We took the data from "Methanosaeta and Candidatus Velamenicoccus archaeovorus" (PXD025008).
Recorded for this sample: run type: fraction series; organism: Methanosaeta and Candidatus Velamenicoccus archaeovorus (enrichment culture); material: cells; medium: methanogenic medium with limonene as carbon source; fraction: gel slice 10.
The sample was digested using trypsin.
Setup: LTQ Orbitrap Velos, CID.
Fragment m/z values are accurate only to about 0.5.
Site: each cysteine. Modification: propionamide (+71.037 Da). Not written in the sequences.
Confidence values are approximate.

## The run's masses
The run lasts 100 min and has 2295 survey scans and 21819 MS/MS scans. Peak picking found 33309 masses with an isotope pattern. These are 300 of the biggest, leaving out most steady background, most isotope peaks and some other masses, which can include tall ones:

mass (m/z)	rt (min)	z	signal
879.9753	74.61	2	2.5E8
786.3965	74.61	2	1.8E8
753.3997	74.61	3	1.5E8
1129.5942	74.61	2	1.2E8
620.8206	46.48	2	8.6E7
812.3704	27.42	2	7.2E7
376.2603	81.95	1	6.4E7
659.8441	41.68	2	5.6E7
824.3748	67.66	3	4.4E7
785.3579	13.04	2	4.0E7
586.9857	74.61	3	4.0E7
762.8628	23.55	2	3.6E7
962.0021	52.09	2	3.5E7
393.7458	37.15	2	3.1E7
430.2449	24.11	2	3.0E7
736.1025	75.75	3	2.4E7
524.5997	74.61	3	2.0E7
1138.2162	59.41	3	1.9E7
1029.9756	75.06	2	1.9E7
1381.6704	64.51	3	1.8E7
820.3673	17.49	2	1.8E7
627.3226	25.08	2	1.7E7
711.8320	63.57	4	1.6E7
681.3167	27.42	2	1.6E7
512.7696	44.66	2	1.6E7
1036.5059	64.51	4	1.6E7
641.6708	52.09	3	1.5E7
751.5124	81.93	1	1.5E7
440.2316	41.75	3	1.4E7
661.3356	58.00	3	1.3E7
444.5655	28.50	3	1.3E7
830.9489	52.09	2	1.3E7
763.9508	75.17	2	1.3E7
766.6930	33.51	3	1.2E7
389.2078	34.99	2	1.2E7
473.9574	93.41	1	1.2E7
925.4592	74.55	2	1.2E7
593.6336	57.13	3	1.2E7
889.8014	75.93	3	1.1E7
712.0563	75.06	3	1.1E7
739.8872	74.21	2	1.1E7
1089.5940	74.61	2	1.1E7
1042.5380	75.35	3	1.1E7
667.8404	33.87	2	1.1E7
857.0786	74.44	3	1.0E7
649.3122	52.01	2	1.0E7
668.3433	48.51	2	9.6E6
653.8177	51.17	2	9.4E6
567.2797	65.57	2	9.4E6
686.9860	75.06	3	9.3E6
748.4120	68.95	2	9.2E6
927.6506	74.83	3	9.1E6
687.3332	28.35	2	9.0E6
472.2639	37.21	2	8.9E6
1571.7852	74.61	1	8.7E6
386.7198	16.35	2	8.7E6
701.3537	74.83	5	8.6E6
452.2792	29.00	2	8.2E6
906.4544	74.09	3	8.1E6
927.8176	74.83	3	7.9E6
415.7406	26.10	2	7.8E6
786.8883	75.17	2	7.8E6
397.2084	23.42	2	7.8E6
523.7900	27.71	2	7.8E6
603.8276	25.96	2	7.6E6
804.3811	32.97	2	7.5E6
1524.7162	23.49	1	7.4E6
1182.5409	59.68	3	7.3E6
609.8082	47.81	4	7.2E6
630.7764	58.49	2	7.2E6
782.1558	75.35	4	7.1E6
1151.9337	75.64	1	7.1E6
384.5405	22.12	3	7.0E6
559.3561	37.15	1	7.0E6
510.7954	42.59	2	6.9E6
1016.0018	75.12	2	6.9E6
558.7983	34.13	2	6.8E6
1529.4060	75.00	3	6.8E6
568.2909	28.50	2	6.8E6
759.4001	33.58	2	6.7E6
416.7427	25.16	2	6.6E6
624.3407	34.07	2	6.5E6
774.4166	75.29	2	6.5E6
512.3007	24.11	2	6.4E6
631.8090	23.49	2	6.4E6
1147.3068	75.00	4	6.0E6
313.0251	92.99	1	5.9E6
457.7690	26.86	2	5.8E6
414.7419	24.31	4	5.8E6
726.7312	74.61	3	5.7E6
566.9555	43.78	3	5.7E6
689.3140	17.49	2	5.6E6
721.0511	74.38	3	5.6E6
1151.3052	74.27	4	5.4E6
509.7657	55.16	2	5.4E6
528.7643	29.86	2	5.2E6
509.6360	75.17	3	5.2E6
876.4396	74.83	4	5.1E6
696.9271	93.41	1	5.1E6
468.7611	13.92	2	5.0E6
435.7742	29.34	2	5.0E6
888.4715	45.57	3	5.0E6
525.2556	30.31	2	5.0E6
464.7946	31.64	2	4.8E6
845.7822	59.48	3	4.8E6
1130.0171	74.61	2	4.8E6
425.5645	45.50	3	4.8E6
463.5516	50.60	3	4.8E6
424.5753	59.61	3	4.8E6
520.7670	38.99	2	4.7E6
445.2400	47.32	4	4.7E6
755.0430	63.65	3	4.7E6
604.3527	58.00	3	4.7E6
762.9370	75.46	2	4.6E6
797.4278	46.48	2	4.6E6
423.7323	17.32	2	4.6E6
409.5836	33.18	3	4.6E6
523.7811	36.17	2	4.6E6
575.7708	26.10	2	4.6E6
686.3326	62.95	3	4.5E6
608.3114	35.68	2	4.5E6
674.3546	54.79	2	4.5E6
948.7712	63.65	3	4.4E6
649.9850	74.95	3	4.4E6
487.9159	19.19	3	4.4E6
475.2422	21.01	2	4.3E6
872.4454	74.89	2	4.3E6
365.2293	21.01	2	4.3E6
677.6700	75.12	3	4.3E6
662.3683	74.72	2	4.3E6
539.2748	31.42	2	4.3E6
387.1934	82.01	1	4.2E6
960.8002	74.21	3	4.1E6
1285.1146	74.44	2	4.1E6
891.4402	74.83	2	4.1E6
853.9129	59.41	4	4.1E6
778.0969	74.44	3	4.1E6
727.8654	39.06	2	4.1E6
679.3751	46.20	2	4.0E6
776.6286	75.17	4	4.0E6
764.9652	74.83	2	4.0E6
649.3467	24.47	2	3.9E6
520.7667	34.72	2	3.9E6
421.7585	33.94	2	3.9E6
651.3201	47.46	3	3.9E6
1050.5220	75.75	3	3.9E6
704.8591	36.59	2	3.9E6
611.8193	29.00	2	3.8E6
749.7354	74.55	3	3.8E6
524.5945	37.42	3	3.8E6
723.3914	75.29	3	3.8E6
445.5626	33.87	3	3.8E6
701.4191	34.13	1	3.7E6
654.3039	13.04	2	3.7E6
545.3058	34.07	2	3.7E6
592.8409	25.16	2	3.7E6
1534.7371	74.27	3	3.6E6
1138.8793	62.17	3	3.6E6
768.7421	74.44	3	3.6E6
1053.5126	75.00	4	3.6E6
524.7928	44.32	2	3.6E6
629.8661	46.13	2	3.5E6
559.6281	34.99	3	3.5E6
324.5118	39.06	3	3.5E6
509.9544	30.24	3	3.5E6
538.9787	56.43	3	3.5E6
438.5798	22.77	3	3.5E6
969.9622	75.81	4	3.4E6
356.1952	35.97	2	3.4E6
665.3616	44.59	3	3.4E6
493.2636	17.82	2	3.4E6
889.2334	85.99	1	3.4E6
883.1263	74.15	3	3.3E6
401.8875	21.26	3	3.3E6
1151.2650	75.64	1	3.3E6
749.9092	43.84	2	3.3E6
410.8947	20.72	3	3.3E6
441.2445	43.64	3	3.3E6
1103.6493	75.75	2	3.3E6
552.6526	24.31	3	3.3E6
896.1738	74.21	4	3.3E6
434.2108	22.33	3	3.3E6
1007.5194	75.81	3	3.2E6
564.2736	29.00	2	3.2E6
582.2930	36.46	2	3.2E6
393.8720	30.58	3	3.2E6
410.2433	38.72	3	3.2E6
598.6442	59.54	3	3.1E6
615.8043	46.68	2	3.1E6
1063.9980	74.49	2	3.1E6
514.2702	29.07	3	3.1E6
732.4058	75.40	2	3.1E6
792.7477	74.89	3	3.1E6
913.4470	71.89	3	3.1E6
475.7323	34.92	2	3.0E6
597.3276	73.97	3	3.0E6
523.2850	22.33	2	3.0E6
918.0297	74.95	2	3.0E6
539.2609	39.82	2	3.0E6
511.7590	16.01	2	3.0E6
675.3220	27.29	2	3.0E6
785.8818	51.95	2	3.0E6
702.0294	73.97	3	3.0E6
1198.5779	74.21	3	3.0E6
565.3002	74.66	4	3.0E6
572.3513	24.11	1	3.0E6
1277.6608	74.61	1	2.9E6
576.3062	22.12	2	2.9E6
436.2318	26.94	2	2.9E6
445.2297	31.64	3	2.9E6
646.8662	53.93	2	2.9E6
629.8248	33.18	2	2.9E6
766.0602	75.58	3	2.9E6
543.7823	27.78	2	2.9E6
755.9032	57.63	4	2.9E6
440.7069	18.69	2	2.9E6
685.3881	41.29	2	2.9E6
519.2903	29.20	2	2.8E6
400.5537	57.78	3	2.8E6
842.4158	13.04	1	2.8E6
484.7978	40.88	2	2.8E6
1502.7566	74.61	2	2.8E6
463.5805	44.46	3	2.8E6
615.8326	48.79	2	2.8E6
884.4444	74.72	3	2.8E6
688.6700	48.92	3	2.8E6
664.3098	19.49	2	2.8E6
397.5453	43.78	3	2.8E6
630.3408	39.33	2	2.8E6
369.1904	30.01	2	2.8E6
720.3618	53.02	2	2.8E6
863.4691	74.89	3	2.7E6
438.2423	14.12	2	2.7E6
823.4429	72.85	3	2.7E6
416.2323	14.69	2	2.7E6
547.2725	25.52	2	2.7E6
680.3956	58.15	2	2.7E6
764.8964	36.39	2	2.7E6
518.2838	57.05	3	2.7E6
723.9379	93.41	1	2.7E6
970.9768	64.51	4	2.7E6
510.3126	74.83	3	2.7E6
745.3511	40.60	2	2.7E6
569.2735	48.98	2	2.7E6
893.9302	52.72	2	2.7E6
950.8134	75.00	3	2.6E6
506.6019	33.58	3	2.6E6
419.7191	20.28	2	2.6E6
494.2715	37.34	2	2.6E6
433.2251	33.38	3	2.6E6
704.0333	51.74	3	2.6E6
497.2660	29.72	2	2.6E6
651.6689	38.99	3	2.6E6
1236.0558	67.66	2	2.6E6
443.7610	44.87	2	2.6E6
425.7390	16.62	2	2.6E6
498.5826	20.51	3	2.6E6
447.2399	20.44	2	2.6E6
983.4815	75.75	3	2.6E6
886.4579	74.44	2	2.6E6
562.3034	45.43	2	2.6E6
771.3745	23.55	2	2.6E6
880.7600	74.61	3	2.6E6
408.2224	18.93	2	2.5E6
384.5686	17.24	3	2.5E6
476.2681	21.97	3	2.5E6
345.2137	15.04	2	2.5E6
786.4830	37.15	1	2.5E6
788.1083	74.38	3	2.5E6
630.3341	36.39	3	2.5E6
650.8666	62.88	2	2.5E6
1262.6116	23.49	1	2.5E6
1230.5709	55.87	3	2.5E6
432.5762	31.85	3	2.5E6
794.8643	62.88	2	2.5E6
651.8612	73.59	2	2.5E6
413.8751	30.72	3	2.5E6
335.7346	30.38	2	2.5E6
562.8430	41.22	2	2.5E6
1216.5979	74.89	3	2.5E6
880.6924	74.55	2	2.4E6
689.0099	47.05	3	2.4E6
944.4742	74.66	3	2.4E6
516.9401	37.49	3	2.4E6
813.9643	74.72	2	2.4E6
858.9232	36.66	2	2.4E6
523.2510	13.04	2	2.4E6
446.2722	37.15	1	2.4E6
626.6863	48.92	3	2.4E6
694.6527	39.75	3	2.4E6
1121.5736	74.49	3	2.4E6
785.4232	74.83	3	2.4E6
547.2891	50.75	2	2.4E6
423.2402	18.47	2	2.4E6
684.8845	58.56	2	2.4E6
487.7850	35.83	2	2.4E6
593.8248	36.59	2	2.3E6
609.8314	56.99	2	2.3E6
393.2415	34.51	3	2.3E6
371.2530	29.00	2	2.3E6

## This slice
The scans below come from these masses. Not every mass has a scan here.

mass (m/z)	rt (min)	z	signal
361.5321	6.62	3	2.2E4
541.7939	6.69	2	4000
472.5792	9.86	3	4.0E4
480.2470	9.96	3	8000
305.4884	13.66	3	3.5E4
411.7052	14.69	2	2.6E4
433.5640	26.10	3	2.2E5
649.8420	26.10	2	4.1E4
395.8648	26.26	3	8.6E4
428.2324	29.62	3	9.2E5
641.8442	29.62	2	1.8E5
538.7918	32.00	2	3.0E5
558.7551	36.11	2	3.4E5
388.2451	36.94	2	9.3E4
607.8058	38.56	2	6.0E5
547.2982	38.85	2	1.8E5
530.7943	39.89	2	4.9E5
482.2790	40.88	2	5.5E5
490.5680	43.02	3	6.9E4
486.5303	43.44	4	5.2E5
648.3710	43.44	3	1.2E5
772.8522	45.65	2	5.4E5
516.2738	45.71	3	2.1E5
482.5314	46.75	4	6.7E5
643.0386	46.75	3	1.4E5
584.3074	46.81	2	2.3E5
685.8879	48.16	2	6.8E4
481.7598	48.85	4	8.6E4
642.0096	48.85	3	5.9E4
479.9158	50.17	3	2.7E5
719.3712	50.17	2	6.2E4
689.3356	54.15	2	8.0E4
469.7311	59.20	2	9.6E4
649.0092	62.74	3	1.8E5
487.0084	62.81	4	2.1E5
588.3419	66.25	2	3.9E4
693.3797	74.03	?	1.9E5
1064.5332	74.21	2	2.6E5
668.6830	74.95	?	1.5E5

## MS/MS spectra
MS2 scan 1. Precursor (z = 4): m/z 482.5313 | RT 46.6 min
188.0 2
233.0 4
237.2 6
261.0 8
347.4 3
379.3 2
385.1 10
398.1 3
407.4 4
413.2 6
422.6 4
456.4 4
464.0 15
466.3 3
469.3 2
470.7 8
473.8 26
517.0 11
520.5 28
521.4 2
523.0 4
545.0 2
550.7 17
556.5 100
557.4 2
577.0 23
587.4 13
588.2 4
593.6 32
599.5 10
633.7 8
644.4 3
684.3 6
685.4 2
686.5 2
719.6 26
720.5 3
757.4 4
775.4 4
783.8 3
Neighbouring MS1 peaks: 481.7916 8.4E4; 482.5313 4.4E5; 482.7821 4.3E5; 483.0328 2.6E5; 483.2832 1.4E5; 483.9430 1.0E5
Candidate sequences:
1. METQATLILIKPDGLKR (confidence 99%)
Fragment matches:
237.2	y(4)^2
588.2	y(5)
407.4	y(7)^2
464.0	y(8)^2
520.5	y(9)^2
577.0	y(10)^2
385.1	y(10)^3
633.7	y(11)^2
684.3	y(12)^2
719.6	y(13)^2
783.8	y(14)^2
556.5	y(15)^3
599.5	y(16)^3
261.0	b(2)
775.4	b(7)
593.6	y(16)-H2O^3
757.4	b(7)-H2O
233.0	a(2)

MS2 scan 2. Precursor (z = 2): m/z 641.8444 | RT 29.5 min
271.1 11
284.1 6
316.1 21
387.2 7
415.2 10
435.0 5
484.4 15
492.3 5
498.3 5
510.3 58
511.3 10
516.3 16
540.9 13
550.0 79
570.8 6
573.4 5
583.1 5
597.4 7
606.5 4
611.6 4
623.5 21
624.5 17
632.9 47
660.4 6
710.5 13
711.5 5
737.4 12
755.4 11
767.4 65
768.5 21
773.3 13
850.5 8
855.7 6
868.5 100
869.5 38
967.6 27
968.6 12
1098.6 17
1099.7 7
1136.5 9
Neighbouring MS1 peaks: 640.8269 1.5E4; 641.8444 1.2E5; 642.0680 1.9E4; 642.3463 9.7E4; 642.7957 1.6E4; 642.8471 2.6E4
Candidate sequences:
1. AIMVTGSLPEHK (confidence 99%)
Fragment matches:
284.1	y(2)
510.3	y(4)
623.5	y(5)
710.5	y(6)
767.4	y(7)
868.5	y(8)
435.0	y(8)^2
967.6	y(9)
484.4	y(9)^2
1098.6	y(10)
550.0	y(10)^2
316.1	b(3)
415.2	b(4)
516.3	b(5)
573.4	b(6)
660.4	b(7)
773.3	b(8)
1136.5	b(11)
492.3	y(4)-H2O
850.5	y(8)-H2O
540.9	y(10)-H2O^2
597.4	y(11)-H2O^2
498.3	b(5)-H2O
755.4	b(8)-H2O
387.2	a(4)
632.9	precursor-H2O^2
511.3	y(4) iso1
711.5	y(6) iso1
768.5	y(7) iso1
869.5	y(8) iso1
968.6	y(9) iso1
1099.7	y(10) iso1

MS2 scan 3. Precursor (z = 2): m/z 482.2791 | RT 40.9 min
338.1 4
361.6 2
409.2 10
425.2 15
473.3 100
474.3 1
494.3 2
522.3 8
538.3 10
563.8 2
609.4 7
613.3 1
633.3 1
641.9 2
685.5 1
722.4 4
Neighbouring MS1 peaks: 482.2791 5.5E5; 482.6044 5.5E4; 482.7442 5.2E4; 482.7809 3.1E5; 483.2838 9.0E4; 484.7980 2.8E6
Candidate sequences:
1. QLLAIYDK (confidence 99%)
Fragment matches:
425.2	y(3)
538.3	y(4)
609.4	y(5)
722.4	y(6)
338.1	b(3)-NH3
522.3	b(5)-NH3
409.2	b(4)-NH3 or y(7)-H2O^2
473.3	precursor-H2O^2

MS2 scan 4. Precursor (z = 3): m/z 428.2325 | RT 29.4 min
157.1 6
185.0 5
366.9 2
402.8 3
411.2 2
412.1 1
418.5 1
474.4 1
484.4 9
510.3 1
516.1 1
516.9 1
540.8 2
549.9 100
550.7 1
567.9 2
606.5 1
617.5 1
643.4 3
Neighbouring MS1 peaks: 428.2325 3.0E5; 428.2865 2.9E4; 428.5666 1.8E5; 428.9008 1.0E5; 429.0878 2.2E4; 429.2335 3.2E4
Candidate sequences:
1. AIMVTGSLPEHK (confidence 90%)
Fragment matches:
484.4	y(9)^2
549.9	y(10)^2
366.9	y(10)^3
185.0	b(2)
157.1	a(2)

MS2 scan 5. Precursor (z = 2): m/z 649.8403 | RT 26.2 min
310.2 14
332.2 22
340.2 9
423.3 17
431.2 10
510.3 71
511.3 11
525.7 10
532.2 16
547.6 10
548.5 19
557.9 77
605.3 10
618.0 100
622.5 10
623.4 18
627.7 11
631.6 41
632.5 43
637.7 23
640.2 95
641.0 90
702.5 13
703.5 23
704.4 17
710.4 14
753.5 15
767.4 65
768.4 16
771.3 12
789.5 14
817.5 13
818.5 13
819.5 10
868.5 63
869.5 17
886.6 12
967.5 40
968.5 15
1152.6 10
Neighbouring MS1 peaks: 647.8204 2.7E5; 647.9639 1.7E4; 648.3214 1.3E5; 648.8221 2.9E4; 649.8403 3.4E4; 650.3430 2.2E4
Against scan 2, the neutral mass is about 15.99 Da heavier. Recurring here: scan 2's y(4), y(5), y(6), y(7), y(8) and y(9). Moved by the same mass: that scan's b(3) to 332.2, b(4) to 431.2, b(5) to 532.2, b(8) to 789.5, b(11) to 1152.6.
Candidate sequences:
1. AIM[Oxidation]VTGSLPEHK (confidence 99%)
Fragment matches:
510.3	y(4)
623.4	y(5)
710.4	y(6)
767.4	y(7)
868.5	y(8)
967.5	y(9)
557.9	y(10)^2
332.2	b(3)
431.2	b(4)
532.2	b(5)
789.5	b(8)
886.6	b(9)
1152.6	b(11)
771.3	b(8)-H2O
605.3	y(5)-H2O or y(11)-H2O^2
511.3	y(4) iso1
768.4	y(7) iso1
869.5	y(8) iso1
968.5	y(9) iso1

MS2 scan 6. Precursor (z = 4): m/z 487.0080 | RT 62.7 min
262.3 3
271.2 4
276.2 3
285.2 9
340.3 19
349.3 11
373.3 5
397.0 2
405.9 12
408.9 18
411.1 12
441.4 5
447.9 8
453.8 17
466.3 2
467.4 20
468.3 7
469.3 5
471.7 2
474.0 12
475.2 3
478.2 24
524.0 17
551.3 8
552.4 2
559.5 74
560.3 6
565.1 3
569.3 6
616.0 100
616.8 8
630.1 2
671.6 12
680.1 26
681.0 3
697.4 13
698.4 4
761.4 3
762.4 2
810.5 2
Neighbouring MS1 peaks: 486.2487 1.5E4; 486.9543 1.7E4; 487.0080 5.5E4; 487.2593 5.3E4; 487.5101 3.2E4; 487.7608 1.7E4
Candidate sequences:
1. EKDLTQLADDIKAIEDK (confidence 99%)
Fragment matches:
262.3	y(2)
408.9	y(7)^2
466.3	y(8)^2
524.0	y(9)^2
559.5	y(10)^2
616.0	y(11)^2
411.1	y(11)^3
680.1	y(12)^2
453.8	y(12)^3
569.3	b(5)-H2O
697.4	b(6)-H2O
810.5	b(7)-H2O

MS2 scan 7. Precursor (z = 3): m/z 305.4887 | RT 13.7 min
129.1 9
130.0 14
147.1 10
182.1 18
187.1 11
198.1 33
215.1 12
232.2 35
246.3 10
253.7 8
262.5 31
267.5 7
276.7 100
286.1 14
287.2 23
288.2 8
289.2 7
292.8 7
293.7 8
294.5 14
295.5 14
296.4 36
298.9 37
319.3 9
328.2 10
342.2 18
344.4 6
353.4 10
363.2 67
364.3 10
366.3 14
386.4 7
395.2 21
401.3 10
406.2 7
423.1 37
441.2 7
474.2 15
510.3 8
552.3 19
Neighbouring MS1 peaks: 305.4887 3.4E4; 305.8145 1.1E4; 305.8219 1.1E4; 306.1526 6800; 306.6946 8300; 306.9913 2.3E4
Candidate sequences: unknown

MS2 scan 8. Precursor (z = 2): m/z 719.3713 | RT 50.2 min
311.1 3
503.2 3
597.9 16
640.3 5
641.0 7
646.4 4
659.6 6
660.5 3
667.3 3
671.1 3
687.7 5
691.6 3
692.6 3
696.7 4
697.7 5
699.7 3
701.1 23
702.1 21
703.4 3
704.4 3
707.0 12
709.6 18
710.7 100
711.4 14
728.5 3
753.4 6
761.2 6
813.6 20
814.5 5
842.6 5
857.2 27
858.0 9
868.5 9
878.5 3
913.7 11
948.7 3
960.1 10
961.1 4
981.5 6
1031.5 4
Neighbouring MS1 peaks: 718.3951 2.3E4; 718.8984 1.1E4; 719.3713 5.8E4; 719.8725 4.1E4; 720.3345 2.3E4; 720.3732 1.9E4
Candidate sequences:
1. QDGGVIDHILNEK (confidence 99%)
Fragment matches:
503.2	y(4)
753.4	y(6)
868.5	y(7)
981.5	y(8)
597.9	y(11)^2
667.3	b(7)-H2O
1031.5	b(10)-NH3
710.7	precursor-H2O^2

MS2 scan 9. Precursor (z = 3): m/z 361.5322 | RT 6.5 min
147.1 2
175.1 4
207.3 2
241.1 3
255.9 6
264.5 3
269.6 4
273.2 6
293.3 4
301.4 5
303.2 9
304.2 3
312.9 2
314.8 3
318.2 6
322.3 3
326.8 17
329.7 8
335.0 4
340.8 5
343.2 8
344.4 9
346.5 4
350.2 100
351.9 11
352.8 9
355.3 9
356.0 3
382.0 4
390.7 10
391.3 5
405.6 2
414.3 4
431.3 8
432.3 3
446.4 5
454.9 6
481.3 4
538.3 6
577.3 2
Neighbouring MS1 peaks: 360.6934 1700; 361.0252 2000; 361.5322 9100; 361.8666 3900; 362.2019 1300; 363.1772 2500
Candidate sequences:
1. VRAPGGNQQR (confidence 99%)
Fragment matches:
175.1	y(1)
303.2	y(2)
431.3	y(3)
481.3	b(5)
538.3	b(6)
326.8	b(7)^2
390.7	b(8)^2
432.3	y(3) iso1

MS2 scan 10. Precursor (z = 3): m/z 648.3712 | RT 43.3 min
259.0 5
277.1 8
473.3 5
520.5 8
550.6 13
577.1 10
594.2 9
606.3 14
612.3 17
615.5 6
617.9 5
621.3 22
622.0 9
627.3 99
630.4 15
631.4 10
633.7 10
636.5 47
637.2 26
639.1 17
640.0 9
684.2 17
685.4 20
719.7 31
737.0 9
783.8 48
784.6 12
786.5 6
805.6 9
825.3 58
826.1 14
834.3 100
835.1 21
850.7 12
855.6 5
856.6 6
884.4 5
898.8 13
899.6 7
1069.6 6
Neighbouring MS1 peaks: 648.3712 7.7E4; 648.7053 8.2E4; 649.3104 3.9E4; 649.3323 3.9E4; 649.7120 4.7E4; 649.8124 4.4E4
Compared with scan 1, this peptide measures about 16.00 Da heavier. The peaks in common include scan 1's y(9)^2, y(11)^2, y(12)^2, y(13)^2 and y(14)^2. Shifted by that mass: that scan's b(2) to 277.1.
Candidate sequences:
1. M[Oxidation]ETQATLILIKPDGLKR (confidence 99%)
Fragment matches:
473.3	y(4)
685.4	y(6)
520.5	y(9)^2
633.7	y(11)^2
684.2	y(12)^2
719.7	y(13)^2
783.8	y(14)^2
834.3	y(15)^2
898.8	y(16)^2
277.1	b(2)
825.3	y(15)-H2O^2
259.0	b(2)-H2O
577.1	y(10)^2 or b(5)

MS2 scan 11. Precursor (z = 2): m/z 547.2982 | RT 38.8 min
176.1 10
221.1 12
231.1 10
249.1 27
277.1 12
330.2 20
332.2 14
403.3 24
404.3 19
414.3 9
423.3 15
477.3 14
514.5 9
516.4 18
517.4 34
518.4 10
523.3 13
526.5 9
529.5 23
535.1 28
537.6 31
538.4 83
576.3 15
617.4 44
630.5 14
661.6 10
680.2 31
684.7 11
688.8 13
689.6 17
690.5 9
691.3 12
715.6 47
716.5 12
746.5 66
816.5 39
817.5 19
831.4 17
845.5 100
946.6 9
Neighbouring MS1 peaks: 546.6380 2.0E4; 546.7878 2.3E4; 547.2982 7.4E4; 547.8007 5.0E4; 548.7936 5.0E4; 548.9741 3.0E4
Candidate sequences:
1. FTVETLANAK (confidence 99%)
Fragment matches:
332.2	y(3)
403.3	y(4)
516.4	y(5)
617.4	y(6)
746.5	y(7)
845.5	y(8)
423.3	y(8)^2
946.6	y(9)
249.1	b(2)
477.3	b(4)
691.3	b(6)
231.1	b(2)-H2O
330.2	b(3)-H2O
221.1	a(2)
538.4	precursor-H2O^2

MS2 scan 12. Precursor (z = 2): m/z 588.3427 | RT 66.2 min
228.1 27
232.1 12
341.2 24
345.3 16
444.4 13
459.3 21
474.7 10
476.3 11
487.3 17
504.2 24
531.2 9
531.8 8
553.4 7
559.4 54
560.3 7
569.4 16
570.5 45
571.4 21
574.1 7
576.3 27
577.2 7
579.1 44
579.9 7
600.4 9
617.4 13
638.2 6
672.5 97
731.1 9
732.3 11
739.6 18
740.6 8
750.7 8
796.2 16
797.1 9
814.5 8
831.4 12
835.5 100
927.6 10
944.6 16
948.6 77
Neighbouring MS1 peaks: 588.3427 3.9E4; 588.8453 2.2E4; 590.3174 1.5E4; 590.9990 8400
Candidate sequences:
1. LNLYLDVLGR (confidence 99%)
Fragment matches:
232.1	y(2)
345.3	y(3)
444.4	y(4)
559.4	y(5)
672.5	y(6)
835.5	y(7)
948.6	y(8)
531.8	y(9)^2
228.1	b(2)
341.2	b(3)
504.2	b(4)
617.4	b(5)
732.3	b(6)
831.4	b(7)
944.6	b(8)
487.3	b(4)-NH3
600.4	b(5)-NH3
814.5	b(7)-NH3
927.6	b(8)-NH3
476.3	a(4)
579.1	precursor-H2O^2
560.3	y(5) iso1

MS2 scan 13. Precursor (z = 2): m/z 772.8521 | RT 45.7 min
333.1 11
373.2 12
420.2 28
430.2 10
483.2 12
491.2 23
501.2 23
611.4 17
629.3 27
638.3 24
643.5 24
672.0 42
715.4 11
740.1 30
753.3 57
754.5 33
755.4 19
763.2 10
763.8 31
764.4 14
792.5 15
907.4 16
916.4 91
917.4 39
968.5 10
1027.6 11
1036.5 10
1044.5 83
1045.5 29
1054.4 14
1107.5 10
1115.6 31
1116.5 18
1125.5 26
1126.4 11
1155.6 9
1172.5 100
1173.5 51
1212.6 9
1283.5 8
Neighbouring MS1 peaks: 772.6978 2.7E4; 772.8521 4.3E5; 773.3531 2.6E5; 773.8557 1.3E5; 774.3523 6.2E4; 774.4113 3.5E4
Candidate sequences:
1. DSGLGAQYDFASASR (confidence 99%)
Fragment matches:
333.1	y(3)
420.2	y(4)
491.2	y(5)
638.3	y(6)
753.3	y(7)
916.4	y(8)
1044.5	y(9)
1115.6	y(10)
1172.5	y(11)
643.5	y(12)^2
672.0	y(13)^2
715.4	y(14)^2
373.2	b(4)
430.2	b(5)
501.2	b(6)
629.3	b(7)
792.5	b(8)
907.4	b(9)
1054.4	b(10)
1125.5	b(11)
1212.6	b(12)
1283.5	b(13)
1155.6	y(11)-NH3
483.2	b(6)-H2O
1036.5	b(10)-H2O
1107.5	b(11)-H2O
763.8	precursor-H2O^2
917.4	y(8) iso1
1045.5	y(9) iso1
1116.5	y(10) iso1
1126.4	b(11) iso1
1173.5	y(11) iso1

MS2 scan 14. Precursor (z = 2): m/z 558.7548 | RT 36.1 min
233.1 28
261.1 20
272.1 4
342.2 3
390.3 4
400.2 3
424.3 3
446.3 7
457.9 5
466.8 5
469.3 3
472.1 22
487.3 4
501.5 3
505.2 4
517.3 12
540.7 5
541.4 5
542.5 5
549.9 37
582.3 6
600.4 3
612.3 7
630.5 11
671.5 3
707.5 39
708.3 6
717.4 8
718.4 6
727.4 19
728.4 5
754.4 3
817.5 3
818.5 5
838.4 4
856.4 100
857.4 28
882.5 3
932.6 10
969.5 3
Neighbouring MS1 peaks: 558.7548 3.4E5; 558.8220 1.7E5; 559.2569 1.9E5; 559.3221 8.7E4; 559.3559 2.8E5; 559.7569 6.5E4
Candidate sequences:
1. FIEDGMYGGK (confidence 99%)
Fragment matches:
424.3	y(4)
612.3	y(6)
727.4	y(7)
856.4	y(8)
969.5	y(9)
390.3	b(3)
505.2	b(4)
487.3	b(4)-H2O
233.1	a(2)
261.1	y(3) or b(2)
549.9	precursor-H2O^2
728.4	y(7) iso1
857.4	y(8) iso1

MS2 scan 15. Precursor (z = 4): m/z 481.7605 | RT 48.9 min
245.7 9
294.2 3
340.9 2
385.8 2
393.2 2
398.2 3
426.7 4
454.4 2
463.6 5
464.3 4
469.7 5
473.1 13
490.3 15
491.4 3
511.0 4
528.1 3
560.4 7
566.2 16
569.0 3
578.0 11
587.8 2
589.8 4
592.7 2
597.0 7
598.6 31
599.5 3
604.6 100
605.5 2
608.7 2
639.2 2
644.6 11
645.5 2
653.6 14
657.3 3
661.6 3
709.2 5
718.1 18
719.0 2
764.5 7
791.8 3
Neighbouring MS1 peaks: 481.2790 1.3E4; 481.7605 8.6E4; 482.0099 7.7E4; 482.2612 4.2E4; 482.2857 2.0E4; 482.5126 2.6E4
Candidate sequences:
1. IDNPSKDLHATLEPVFK (confidence 99%)
Fragment matches:
294.2	y(2)
393.2	y(3)
490.3	y(4)
245.7	y(4)^2
578.0	y(10)^2
566.2	y(15)^3
604.6	y(16)^3
597.0	b(11)^2
653.6	b(12)^2
718.1	b(13)^2
598.6	y(16)-H2O^3
644.6	b(12)-H2O^2
473.1	b(13)-H2O^3 or y(4)-NH3
491.4	y(4) iso1

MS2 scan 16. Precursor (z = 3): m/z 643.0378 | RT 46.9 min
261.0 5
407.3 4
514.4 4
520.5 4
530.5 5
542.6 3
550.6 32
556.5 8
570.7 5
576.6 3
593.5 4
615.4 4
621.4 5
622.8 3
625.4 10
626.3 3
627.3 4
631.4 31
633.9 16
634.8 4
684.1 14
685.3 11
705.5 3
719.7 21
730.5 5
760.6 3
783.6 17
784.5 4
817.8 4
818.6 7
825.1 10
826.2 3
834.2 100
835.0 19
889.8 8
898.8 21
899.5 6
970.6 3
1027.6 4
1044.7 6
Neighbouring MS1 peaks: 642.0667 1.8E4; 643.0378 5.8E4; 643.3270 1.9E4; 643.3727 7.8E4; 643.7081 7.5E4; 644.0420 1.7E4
The same neutral mass as scan 1, at another charge and at about the same time. Recurring here: that scan's b(2), y(7)^2, y(9)^2, y(12)^2, y(13)^2, y(14)^2 and y(15)^3.
Candidate sequences:
1. METQATLILIKPDGLKR (confidence 99%)
Fragment matches:
407.3	y(7)^2
520.5	y(9)^2
684.1	y(12)^2
719.7	y(13)^2
783.6	y(14)^2
834.2	y(15)^2
556.5	y(15)^3
898.8	y(16)^2
261.0	b(2)
825.1	y(15)-H2O^2
550.6	y(15)-H2O^3
889.8	y(16)-H2O^2

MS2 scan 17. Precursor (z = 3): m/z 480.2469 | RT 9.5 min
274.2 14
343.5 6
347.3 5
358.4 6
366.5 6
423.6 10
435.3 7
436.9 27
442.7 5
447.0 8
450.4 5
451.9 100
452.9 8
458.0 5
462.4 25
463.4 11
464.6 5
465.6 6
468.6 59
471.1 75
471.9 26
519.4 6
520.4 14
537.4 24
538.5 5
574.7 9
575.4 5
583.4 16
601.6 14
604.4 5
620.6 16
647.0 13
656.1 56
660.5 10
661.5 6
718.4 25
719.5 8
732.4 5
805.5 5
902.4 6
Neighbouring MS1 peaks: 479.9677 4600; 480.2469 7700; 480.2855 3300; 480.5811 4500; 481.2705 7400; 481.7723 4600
Candidate sequences:
1. KATVHPSGEEEVR (confidence 99%)
Fragment matches:
274.2	y(2)
718.4	y(6)
805.5	y(7)
902.4	y(8)
451.9	y(8)^2
620.6	y(11)^2
656.1	y(12)^2
537.4	b(5)
583.4	b(11)^2
647.0	y(12)-H2O^2
520.4	y(9)^2 or b(5)-NH3
574.7	b(11)-H2O^2 or b(11)-NH3^2
538.5	b(5) iso1
719.5	y(6) iso1

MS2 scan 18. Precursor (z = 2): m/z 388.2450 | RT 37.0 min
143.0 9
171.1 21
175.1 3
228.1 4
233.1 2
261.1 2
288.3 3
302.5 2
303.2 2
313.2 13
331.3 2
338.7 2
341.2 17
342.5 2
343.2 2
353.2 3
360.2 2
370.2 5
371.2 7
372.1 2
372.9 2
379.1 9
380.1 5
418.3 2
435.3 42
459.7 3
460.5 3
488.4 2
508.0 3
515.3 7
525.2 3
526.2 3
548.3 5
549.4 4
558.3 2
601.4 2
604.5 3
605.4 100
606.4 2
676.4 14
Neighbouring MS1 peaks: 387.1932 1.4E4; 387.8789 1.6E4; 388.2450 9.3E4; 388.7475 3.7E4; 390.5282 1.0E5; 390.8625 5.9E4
Candidate sequences:
1. VAGIFIR (confidence 99%)
Fragment matches:
175.1	y(1)
288.3	y(2)
435.3	y(3)
548.3	y(4)
605.4	y(5)
676.4	y(6)
171.1	b(2)
228.1	b(3)
341.2	b(4)
488.4	b(5)
601.4	b(6)
143.0	a(2)
313.2	a(4)
379.1	precursor-H2O^2
606.4	y(5) iso1

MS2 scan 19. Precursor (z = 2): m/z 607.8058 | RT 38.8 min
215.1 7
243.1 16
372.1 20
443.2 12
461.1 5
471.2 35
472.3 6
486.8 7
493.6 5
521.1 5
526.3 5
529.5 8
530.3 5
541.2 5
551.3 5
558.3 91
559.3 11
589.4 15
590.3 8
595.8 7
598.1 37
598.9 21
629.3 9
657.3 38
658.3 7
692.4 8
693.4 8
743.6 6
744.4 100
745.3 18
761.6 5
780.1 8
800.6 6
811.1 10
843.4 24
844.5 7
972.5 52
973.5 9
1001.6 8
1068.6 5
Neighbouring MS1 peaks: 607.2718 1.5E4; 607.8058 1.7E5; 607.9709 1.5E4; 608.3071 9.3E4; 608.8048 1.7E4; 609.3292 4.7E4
Candidate sequences:
1. IEEVWPDAQK (confidence 99%)
Fragment matches:
461.1	y(4)
558.3	y(5)
744.4	y(6)
843.4	y(7)
972.5	y(8)
486.8	y(8)^2
551.3	y(9)^2
243.1	b(2)
372.1	b(3)
471.2	b(4)
657.3	b(5)
1068.6	b(9)
541.2	y(5)-NH3
215.1	a(2)
629.3	a(5)
443.2	a(4) or y(4)-H2O
472.3	b(4) iso1
559.3	y(5) iso1
658.3	b(5) iso1
745.3	y(6) iso1
844.5	y(7) iso1
973.5	y(8) iso1

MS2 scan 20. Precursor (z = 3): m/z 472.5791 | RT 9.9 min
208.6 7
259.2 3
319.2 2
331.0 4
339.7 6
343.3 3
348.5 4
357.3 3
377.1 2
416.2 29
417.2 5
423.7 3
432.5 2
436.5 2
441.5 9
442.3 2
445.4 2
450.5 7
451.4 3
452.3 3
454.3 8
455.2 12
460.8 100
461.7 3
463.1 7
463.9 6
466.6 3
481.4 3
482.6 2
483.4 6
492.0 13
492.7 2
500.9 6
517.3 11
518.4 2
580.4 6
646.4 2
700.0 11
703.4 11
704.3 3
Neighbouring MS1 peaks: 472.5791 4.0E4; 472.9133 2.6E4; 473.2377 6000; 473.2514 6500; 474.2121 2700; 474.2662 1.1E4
Candidate sequences:
1. QKLQSQGETPGSR (confidence 99%)
Fragment matches:
319.2	y(3)
416.2	y(4)
517.3	y(5)
646.4	y(6)
703.4	y(7)
580.4	y(11)^2
357.3	b(6)^2
500.9	b(9)^2
441.5	b(8)-H2O^2
492.0	b(9)-H2O^2
417.2	y(4) iso1
518.4	y(5) iso1
704.3	y(7) iso1

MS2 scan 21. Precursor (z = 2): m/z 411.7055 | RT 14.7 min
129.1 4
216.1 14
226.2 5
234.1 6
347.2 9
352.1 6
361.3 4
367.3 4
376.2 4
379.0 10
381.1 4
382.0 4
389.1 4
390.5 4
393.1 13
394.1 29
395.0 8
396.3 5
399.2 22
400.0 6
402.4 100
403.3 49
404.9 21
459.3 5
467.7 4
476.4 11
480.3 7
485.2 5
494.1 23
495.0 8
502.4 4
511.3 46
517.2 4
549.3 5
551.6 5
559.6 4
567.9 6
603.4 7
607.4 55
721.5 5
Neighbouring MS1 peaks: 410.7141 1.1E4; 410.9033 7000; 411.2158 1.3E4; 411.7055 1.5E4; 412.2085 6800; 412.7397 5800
Candidate sequences:
1. TNMELSK (confidence 98%)
Fragment matches:
234.1	y(2)
476.4	y(4)
607.4	y(5)
721.5	y(6)
361.3	y(6)^2
216.1	b(2)
129.1	y(1)-H2O
347.2	b(3) or y(3)
402.4	precursor-H2O^2

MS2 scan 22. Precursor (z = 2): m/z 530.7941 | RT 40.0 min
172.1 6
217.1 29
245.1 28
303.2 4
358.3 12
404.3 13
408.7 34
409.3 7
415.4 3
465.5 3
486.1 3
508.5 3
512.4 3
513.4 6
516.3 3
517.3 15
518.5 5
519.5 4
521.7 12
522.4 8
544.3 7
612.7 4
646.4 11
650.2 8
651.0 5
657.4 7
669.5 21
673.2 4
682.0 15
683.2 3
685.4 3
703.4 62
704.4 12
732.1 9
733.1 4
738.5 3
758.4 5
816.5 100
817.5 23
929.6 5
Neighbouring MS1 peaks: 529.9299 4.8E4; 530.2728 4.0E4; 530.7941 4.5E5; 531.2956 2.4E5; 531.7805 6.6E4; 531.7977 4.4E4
Candidate sequences:
1. MIIGEITQR (confidence 99%)
Fragment matches:
303.2	y(2)
404.3	y(3)
517.3	y(4)
646.4	y(5)
703.4	y(6)
816.5	y(7)
408.7	y(7)^2
929.6	y(8)
465.5	y(8)^2
245.1	b(2)
358.3	b(3)
415.4	b(4)
544.3	b(5)
657.4	b(6)
758.4	b(7)
685.4	y(6)-H2O
217.1	a(2)
516.3	a(5)
521.7	precursor-H2O^2
518.5	y(4) iso1
704.4	y(6) iso1
817.5	y(7) iso1

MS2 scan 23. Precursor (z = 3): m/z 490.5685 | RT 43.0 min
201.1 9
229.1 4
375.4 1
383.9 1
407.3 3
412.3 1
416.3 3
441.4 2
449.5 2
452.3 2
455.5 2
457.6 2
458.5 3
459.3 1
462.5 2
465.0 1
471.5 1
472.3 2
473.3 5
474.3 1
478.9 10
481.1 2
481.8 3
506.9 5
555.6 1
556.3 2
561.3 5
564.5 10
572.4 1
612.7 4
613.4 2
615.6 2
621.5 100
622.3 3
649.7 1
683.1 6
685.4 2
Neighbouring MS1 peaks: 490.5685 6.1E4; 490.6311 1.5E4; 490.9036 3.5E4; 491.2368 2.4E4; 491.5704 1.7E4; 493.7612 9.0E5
Candidate sequences:
1. DLNDAQKEDFFK (confidence 99%)
Fragment matches:
441.4	y(3)
556.3	y(4)
685.4	y(5)
407.3	y(6)^2
564.5	y(9)^2
621.5	y(10)^2
201.1	a(2)

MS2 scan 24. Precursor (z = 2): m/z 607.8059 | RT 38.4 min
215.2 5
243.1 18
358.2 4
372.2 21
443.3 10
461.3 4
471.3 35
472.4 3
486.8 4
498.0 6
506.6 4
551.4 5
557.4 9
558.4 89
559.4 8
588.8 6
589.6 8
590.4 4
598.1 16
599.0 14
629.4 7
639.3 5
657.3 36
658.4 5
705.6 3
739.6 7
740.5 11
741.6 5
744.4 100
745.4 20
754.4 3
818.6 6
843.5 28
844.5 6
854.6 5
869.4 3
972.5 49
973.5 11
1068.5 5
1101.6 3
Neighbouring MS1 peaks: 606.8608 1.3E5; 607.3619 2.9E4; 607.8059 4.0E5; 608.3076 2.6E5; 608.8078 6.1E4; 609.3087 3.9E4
The same precursor as scan 19 and at about the same time. Recurring here: that scan's b(9), y(4), y(5), y(6), y(7), y(8), y(8)^2 and y(9)^2.
Candidate sequences:
1. IEEVWPDAQK (confidence 99%)
Fragment matches:
461.3	y(4)
558.4	y(5)
744.4	y(6)
843.5	y(7)
972.5	y(8)
486.8	y(8)^2
1101.6	y(9)
551.4	y(9)^2
243.1	b(2)
372.2	b(3)
471.3	b(4)
657.3	b(5)
754.4	b(6)
869.4	b(7)
1068.5	b(9)
639.3	b(5)-H2O
215.2	a(2)
629.4	a(5)
443.3	a(4) or y(4)-H2O
472.4	b(4) iso1
559.4	y(5) iso1
658.4	b(5) iso1
745.4	y(6) iso1
844.5	y(7) iso1
973.5	y(8) iso1

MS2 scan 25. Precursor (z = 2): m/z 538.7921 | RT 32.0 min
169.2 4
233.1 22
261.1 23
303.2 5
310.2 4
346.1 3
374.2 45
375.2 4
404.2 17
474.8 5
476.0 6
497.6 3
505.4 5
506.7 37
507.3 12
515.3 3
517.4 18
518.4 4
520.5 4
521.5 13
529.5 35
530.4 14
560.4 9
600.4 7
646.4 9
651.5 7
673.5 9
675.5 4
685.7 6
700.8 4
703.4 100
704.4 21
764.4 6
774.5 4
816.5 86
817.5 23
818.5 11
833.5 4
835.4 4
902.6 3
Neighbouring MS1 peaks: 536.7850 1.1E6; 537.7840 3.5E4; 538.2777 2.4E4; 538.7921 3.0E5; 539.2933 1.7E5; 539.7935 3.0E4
Compared with scan 22, the neutral mass is about 16.00 Da heavier. The peaks in common include scan 22's y(2), y(3), y(4), y(5), y(6) and y(7). Shifted by that mass: that scan's b(2) to 261.1, b(3) to 374.2, b(5) to 560.4, b(6) to 673.5, b(7) to 774.5.
Candidate sequences:
1. M[Oxidation]IIGEITQR (confidence 99%)
Fragment matches:
303.2	y(2)
404.2	y(3)
517.4	y(4)
646.4	y(5)
703.4	y(6)
816.5	y(7)
261.1	b(2)
374.2	b(3)
560.4	b(5)
673.5	b(6)
774.5	b(7)
902.6	b(8)
233.1	a(2)
346.1	a(3)
529.5	precursor-H2O^2
375.2	b(3) iso1
518.4	y(4) iso1
704.4	y(6) iso1
817.5	y(7) iso1

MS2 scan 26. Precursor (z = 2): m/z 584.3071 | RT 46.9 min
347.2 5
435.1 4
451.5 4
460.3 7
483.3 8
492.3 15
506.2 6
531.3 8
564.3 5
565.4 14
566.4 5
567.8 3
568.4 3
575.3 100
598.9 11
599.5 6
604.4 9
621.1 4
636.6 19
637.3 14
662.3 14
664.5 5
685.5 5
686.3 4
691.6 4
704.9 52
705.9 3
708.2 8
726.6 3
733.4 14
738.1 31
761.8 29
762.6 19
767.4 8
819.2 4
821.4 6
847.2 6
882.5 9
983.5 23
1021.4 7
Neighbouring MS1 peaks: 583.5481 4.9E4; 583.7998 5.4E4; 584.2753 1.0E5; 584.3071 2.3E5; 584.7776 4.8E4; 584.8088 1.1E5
Candidate sequences:
1. ALTDYGCIIK (confidence 99%)
Fragment matches:
604.4	y(5)
767.4	y(6)
882.5	y(7)
983.5	y(8)
492.3	y(8)^2
564.3	b(5)
1021.4	b(9)
575.3	precursor-H2O^2

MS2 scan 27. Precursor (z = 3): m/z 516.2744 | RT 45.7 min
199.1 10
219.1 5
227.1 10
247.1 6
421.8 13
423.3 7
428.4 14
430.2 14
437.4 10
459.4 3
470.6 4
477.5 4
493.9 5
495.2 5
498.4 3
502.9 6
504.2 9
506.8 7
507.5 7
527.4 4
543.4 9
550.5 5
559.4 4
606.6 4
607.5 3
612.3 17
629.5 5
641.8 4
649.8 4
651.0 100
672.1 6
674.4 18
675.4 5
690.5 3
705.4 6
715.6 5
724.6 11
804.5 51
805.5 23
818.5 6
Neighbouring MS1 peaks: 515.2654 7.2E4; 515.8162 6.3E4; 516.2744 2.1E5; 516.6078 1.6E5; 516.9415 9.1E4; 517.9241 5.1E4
Candidate sequences:
1. VFSQKDPAMIPWK (confidence 99%)
Fragment matches:
430.2	y(3)
543.4	y(4)
674.4	y(5)
421.8	y(7)^2
651.0	y(11)^2
724.6	y(12)^2
247.1	b(2)
705.4	b(6)
437.4	b(8)^2
502.9	b(9)^2
559.4	b(10)^2
219.1	a(2)
428.4	b(8)-H2O^2 or y(11)-H2O^3
675.4	y(5) iso1

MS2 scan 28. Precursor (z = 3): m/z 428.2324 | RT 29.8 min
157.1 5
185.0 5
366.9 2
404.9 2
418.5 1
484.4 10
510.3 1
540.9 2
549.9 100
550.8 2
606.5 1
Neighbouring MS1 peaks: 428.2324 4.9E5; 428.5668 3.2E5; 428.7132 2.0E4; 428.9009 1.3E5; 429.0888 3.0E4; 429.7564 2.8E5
Same precursor as scan 4 and at about the same time. The peaks in common include scan 4's b(2), y(9)^2, y(10)^2 and y(10)^3.
Candidate sequences:
1. AIMVTGSLPEHK (confidence 90%)
Fragment matches:
510.3	y(4)
484.4	y(9)^2
549.9	y(10)^2
366.9	y(10)^3
404.9	y(11)^3
185.0	b(2)
157.1	a(2)

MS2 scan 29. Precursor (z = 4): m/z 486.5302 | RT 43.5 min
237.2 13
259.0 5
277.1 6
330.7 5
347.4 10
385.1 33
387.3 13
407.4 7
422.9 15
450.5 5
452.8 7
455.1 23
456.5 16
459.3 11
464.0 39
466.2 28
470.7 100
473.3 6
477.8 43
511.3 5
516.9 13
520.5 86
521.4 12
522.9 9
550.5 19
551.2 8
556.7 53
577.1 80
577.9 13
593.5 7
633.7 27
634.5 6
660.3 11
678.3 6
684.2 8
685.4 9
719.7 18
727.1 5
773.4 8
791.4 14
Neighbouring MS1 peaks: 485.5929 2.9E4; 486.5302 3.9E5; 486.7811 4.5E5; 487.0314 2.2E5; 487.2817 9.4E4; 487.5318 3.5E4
Same neutral mass as scan 10, in a different charge state and at about the same time. Recurring here: scan 10's b(2), y(4), y(6), y(9)^2, y(11)^2, y(12)^2 and y(13)^2.
Candidate sequences:
1. M[Oxidation]ETQATLILIKPDGLKR (confidence 99%)
Fragment matches:
473.3	y(4)
237.2	y(4)^2
685.4	y(6)
407.4	y(7)^2
464.0	y(8)^2
520.5	y(9)^2
347.4	y(9)^3
385.1	y(10)^3
633.7	y(11)^2
422.9	y(11)^3
684.2	y(12)^2
456.5	y(12)^3
719.7	y(13)^2
522.9	y(14)^3
277.1	b(2)
678.3	b(6)
791.4	b(7)
452.8	b(8)^2
511.3	y(9)-H2O^2
259.0	b(2)-H2O
660.3	b(6)-H2O
773.4	b(7)-H2O
556.7	y(15)^3 or b(10)-H2O^2
577.1	y(10)^2 or b(5)

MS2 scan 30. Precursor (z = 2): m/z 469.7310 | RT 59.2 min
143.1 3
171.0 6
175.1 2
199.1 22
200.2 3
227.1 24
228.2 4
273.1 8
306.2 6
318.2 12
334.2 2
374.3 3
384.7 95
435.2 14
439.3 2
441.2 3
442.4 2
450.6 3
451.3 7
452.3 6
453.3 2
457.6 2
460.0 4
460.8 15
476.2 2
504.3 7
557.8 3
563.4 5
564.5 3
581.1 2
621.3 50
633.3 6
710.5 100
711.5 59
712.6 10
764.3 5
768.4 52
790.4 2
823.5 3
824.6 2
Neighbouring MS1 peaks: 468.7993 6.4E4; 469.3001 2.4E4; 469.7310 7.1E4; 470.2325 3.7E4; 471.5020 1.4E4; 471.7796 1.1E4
Candidate sequences:
1. GLFWEMR (confidence 99%)
Fragment matches:
175.1	y(1)
306.2	y(2)
435.2	y(3)
621.3	y(4)
768.4	y(5)
384.7	y(5)^2
441.2	y(6)^2
171.0	b(2)
318.2	b(3)
504.3	b(4)
633.3	b(5)
764.3	b(6)
143.1	a(2)
460.8	precursor-H2O^2

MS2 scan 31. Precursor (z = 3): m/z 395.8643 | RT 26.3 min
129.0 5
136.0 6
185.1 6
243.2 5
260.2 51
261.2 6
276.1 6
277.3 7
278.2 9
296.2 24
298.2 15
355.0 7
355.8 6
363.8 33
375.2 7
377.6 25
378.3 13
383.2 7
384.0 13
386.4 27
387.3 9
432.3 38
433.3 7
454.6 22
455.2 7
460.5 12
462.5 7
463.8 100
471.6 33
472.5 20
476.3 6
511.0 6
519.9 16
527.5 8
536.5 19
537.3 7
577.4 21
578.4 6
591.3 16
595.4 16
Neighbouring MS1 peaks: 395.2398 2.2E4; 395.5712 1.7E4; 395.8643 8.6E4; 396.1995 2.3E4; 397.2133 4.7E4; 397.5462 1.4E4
Candidate sequences:
1. FKEADYGDIK (confidence 99%)
Fragment matches:
260.2	y(2)
375.2	y(3)
432.3	y(4)
595.4	y(5)
298.2	y(5)^2
519.9	y(9)^2
276.1	b(2)
476.3	b(4)
591.3	b(5)
296.2	b(5)^2
377.6	b(6)^2
463.8	b(8)^2
577.4	y(5)-H2O
136.0	Y immonium
433.3	y(4) iso1

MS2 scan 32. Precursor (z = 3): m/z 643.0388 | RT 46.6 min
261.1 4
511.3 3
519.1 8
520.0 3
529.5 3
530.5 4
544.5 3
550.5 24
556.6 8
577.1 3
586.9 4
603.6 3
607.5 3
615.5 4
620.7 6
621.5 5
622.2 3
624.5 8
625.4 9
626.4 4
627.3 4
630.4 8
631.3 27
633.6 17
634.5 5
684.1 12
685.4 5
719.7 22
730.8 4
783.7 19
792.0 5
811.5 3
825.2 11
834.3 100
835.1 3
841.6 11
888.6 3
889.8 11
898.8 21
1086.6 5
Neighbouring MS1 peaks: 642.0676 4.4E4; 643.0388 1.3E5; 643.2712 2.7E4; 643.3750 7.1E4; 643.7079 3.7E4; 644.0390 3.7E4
Same neutral mass as scan 1, in a different charge state and at about the same time. Recurring here: that scan's b(2), y(10)^2, y(11)^2, y(12)^2, y(13)^2 and y(14)^2.
Candidate sequences:
1. METQATLILIKPDGLKR (confidence 99%)
Fragment matches:
685.4	y(6)
577.1	y(10)^2
633.6	y(11)^2
684.1	y(12)^2
719.7	y(13)^2
783.7	y(14)^2
834.3	y(15)^2
898.8	y(16)^2
261.1	b(2)
888.6	b(8)
622.2	b(11)^2
825.2	y(15)-H2O^2
550.5	y(15)-H2O^3
889.8	y(16)-H2O^2

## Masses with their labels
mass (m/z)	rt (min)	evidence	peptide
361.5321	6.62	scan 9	VRAPGGNQQR
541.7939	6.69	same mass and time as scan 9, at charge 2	VRAPGGNQQR
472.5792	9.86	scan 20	QKLQSQGETPGSR
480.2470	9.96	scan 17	KATVHPSGEEEVR
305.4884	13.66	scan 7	not assigned
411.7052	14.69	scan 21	TNMELSK
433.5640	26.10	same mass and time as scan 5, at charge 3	AIM[Oxidation]VTGSLPEHK
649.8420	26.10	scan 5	AIM[Oxidation]VTGSLPEHK
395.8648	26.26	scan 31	FKEADYGDIK
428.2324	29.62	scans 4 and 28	AIMVTGSLPEHK
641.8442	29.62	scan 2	AIMVTGSLPEHK
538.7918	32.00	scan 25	M[Oxidation]IIGEITQR
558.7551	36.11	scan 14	FIEDGMYGGK
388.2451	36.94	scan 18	VAGIFIR
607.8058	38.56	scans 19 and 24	IEEVWPDAQK
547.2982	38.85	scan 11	FTVETLANAK
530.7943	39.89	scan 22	MIIGEITQR
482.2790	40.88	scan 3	QLLAIYDK
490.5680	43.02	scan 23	DLNDAQKEDFFK
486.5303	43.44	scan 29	M[Oxidation]ETQATLILIKPDGLKR
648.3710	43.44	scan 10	M[Oxidation]ETQATLILIKPDGLKR
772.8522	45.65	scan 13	DSGLGAQYDFASASR
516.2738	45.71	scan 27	VFSQKDPAMIPWK
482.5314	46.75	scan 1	METQATLILIKPDGLKR
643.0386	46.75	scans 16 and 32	METQATLILIKPDGLKR
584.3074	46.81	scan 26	ALTDYGCIIK
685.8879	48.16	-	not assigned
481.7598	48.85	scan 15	IDNPSKDLHATLEPVFK
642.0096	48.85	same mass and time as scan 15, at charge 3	IDNPSKDLHATLEPVFK
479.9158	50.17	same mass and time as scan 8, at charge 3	QDGGVIDHILNEK
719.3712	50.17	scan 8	QDGGVIDHILNEK
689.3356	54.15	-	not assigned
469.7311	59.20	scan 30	GLFWEMR
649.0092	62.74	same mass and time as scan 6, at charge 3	EKDLTQLADDIKAIEDK
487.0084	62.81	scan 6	EKDLTQLADDIKAIEDK
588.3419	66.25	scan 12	LNLYLDVLGR
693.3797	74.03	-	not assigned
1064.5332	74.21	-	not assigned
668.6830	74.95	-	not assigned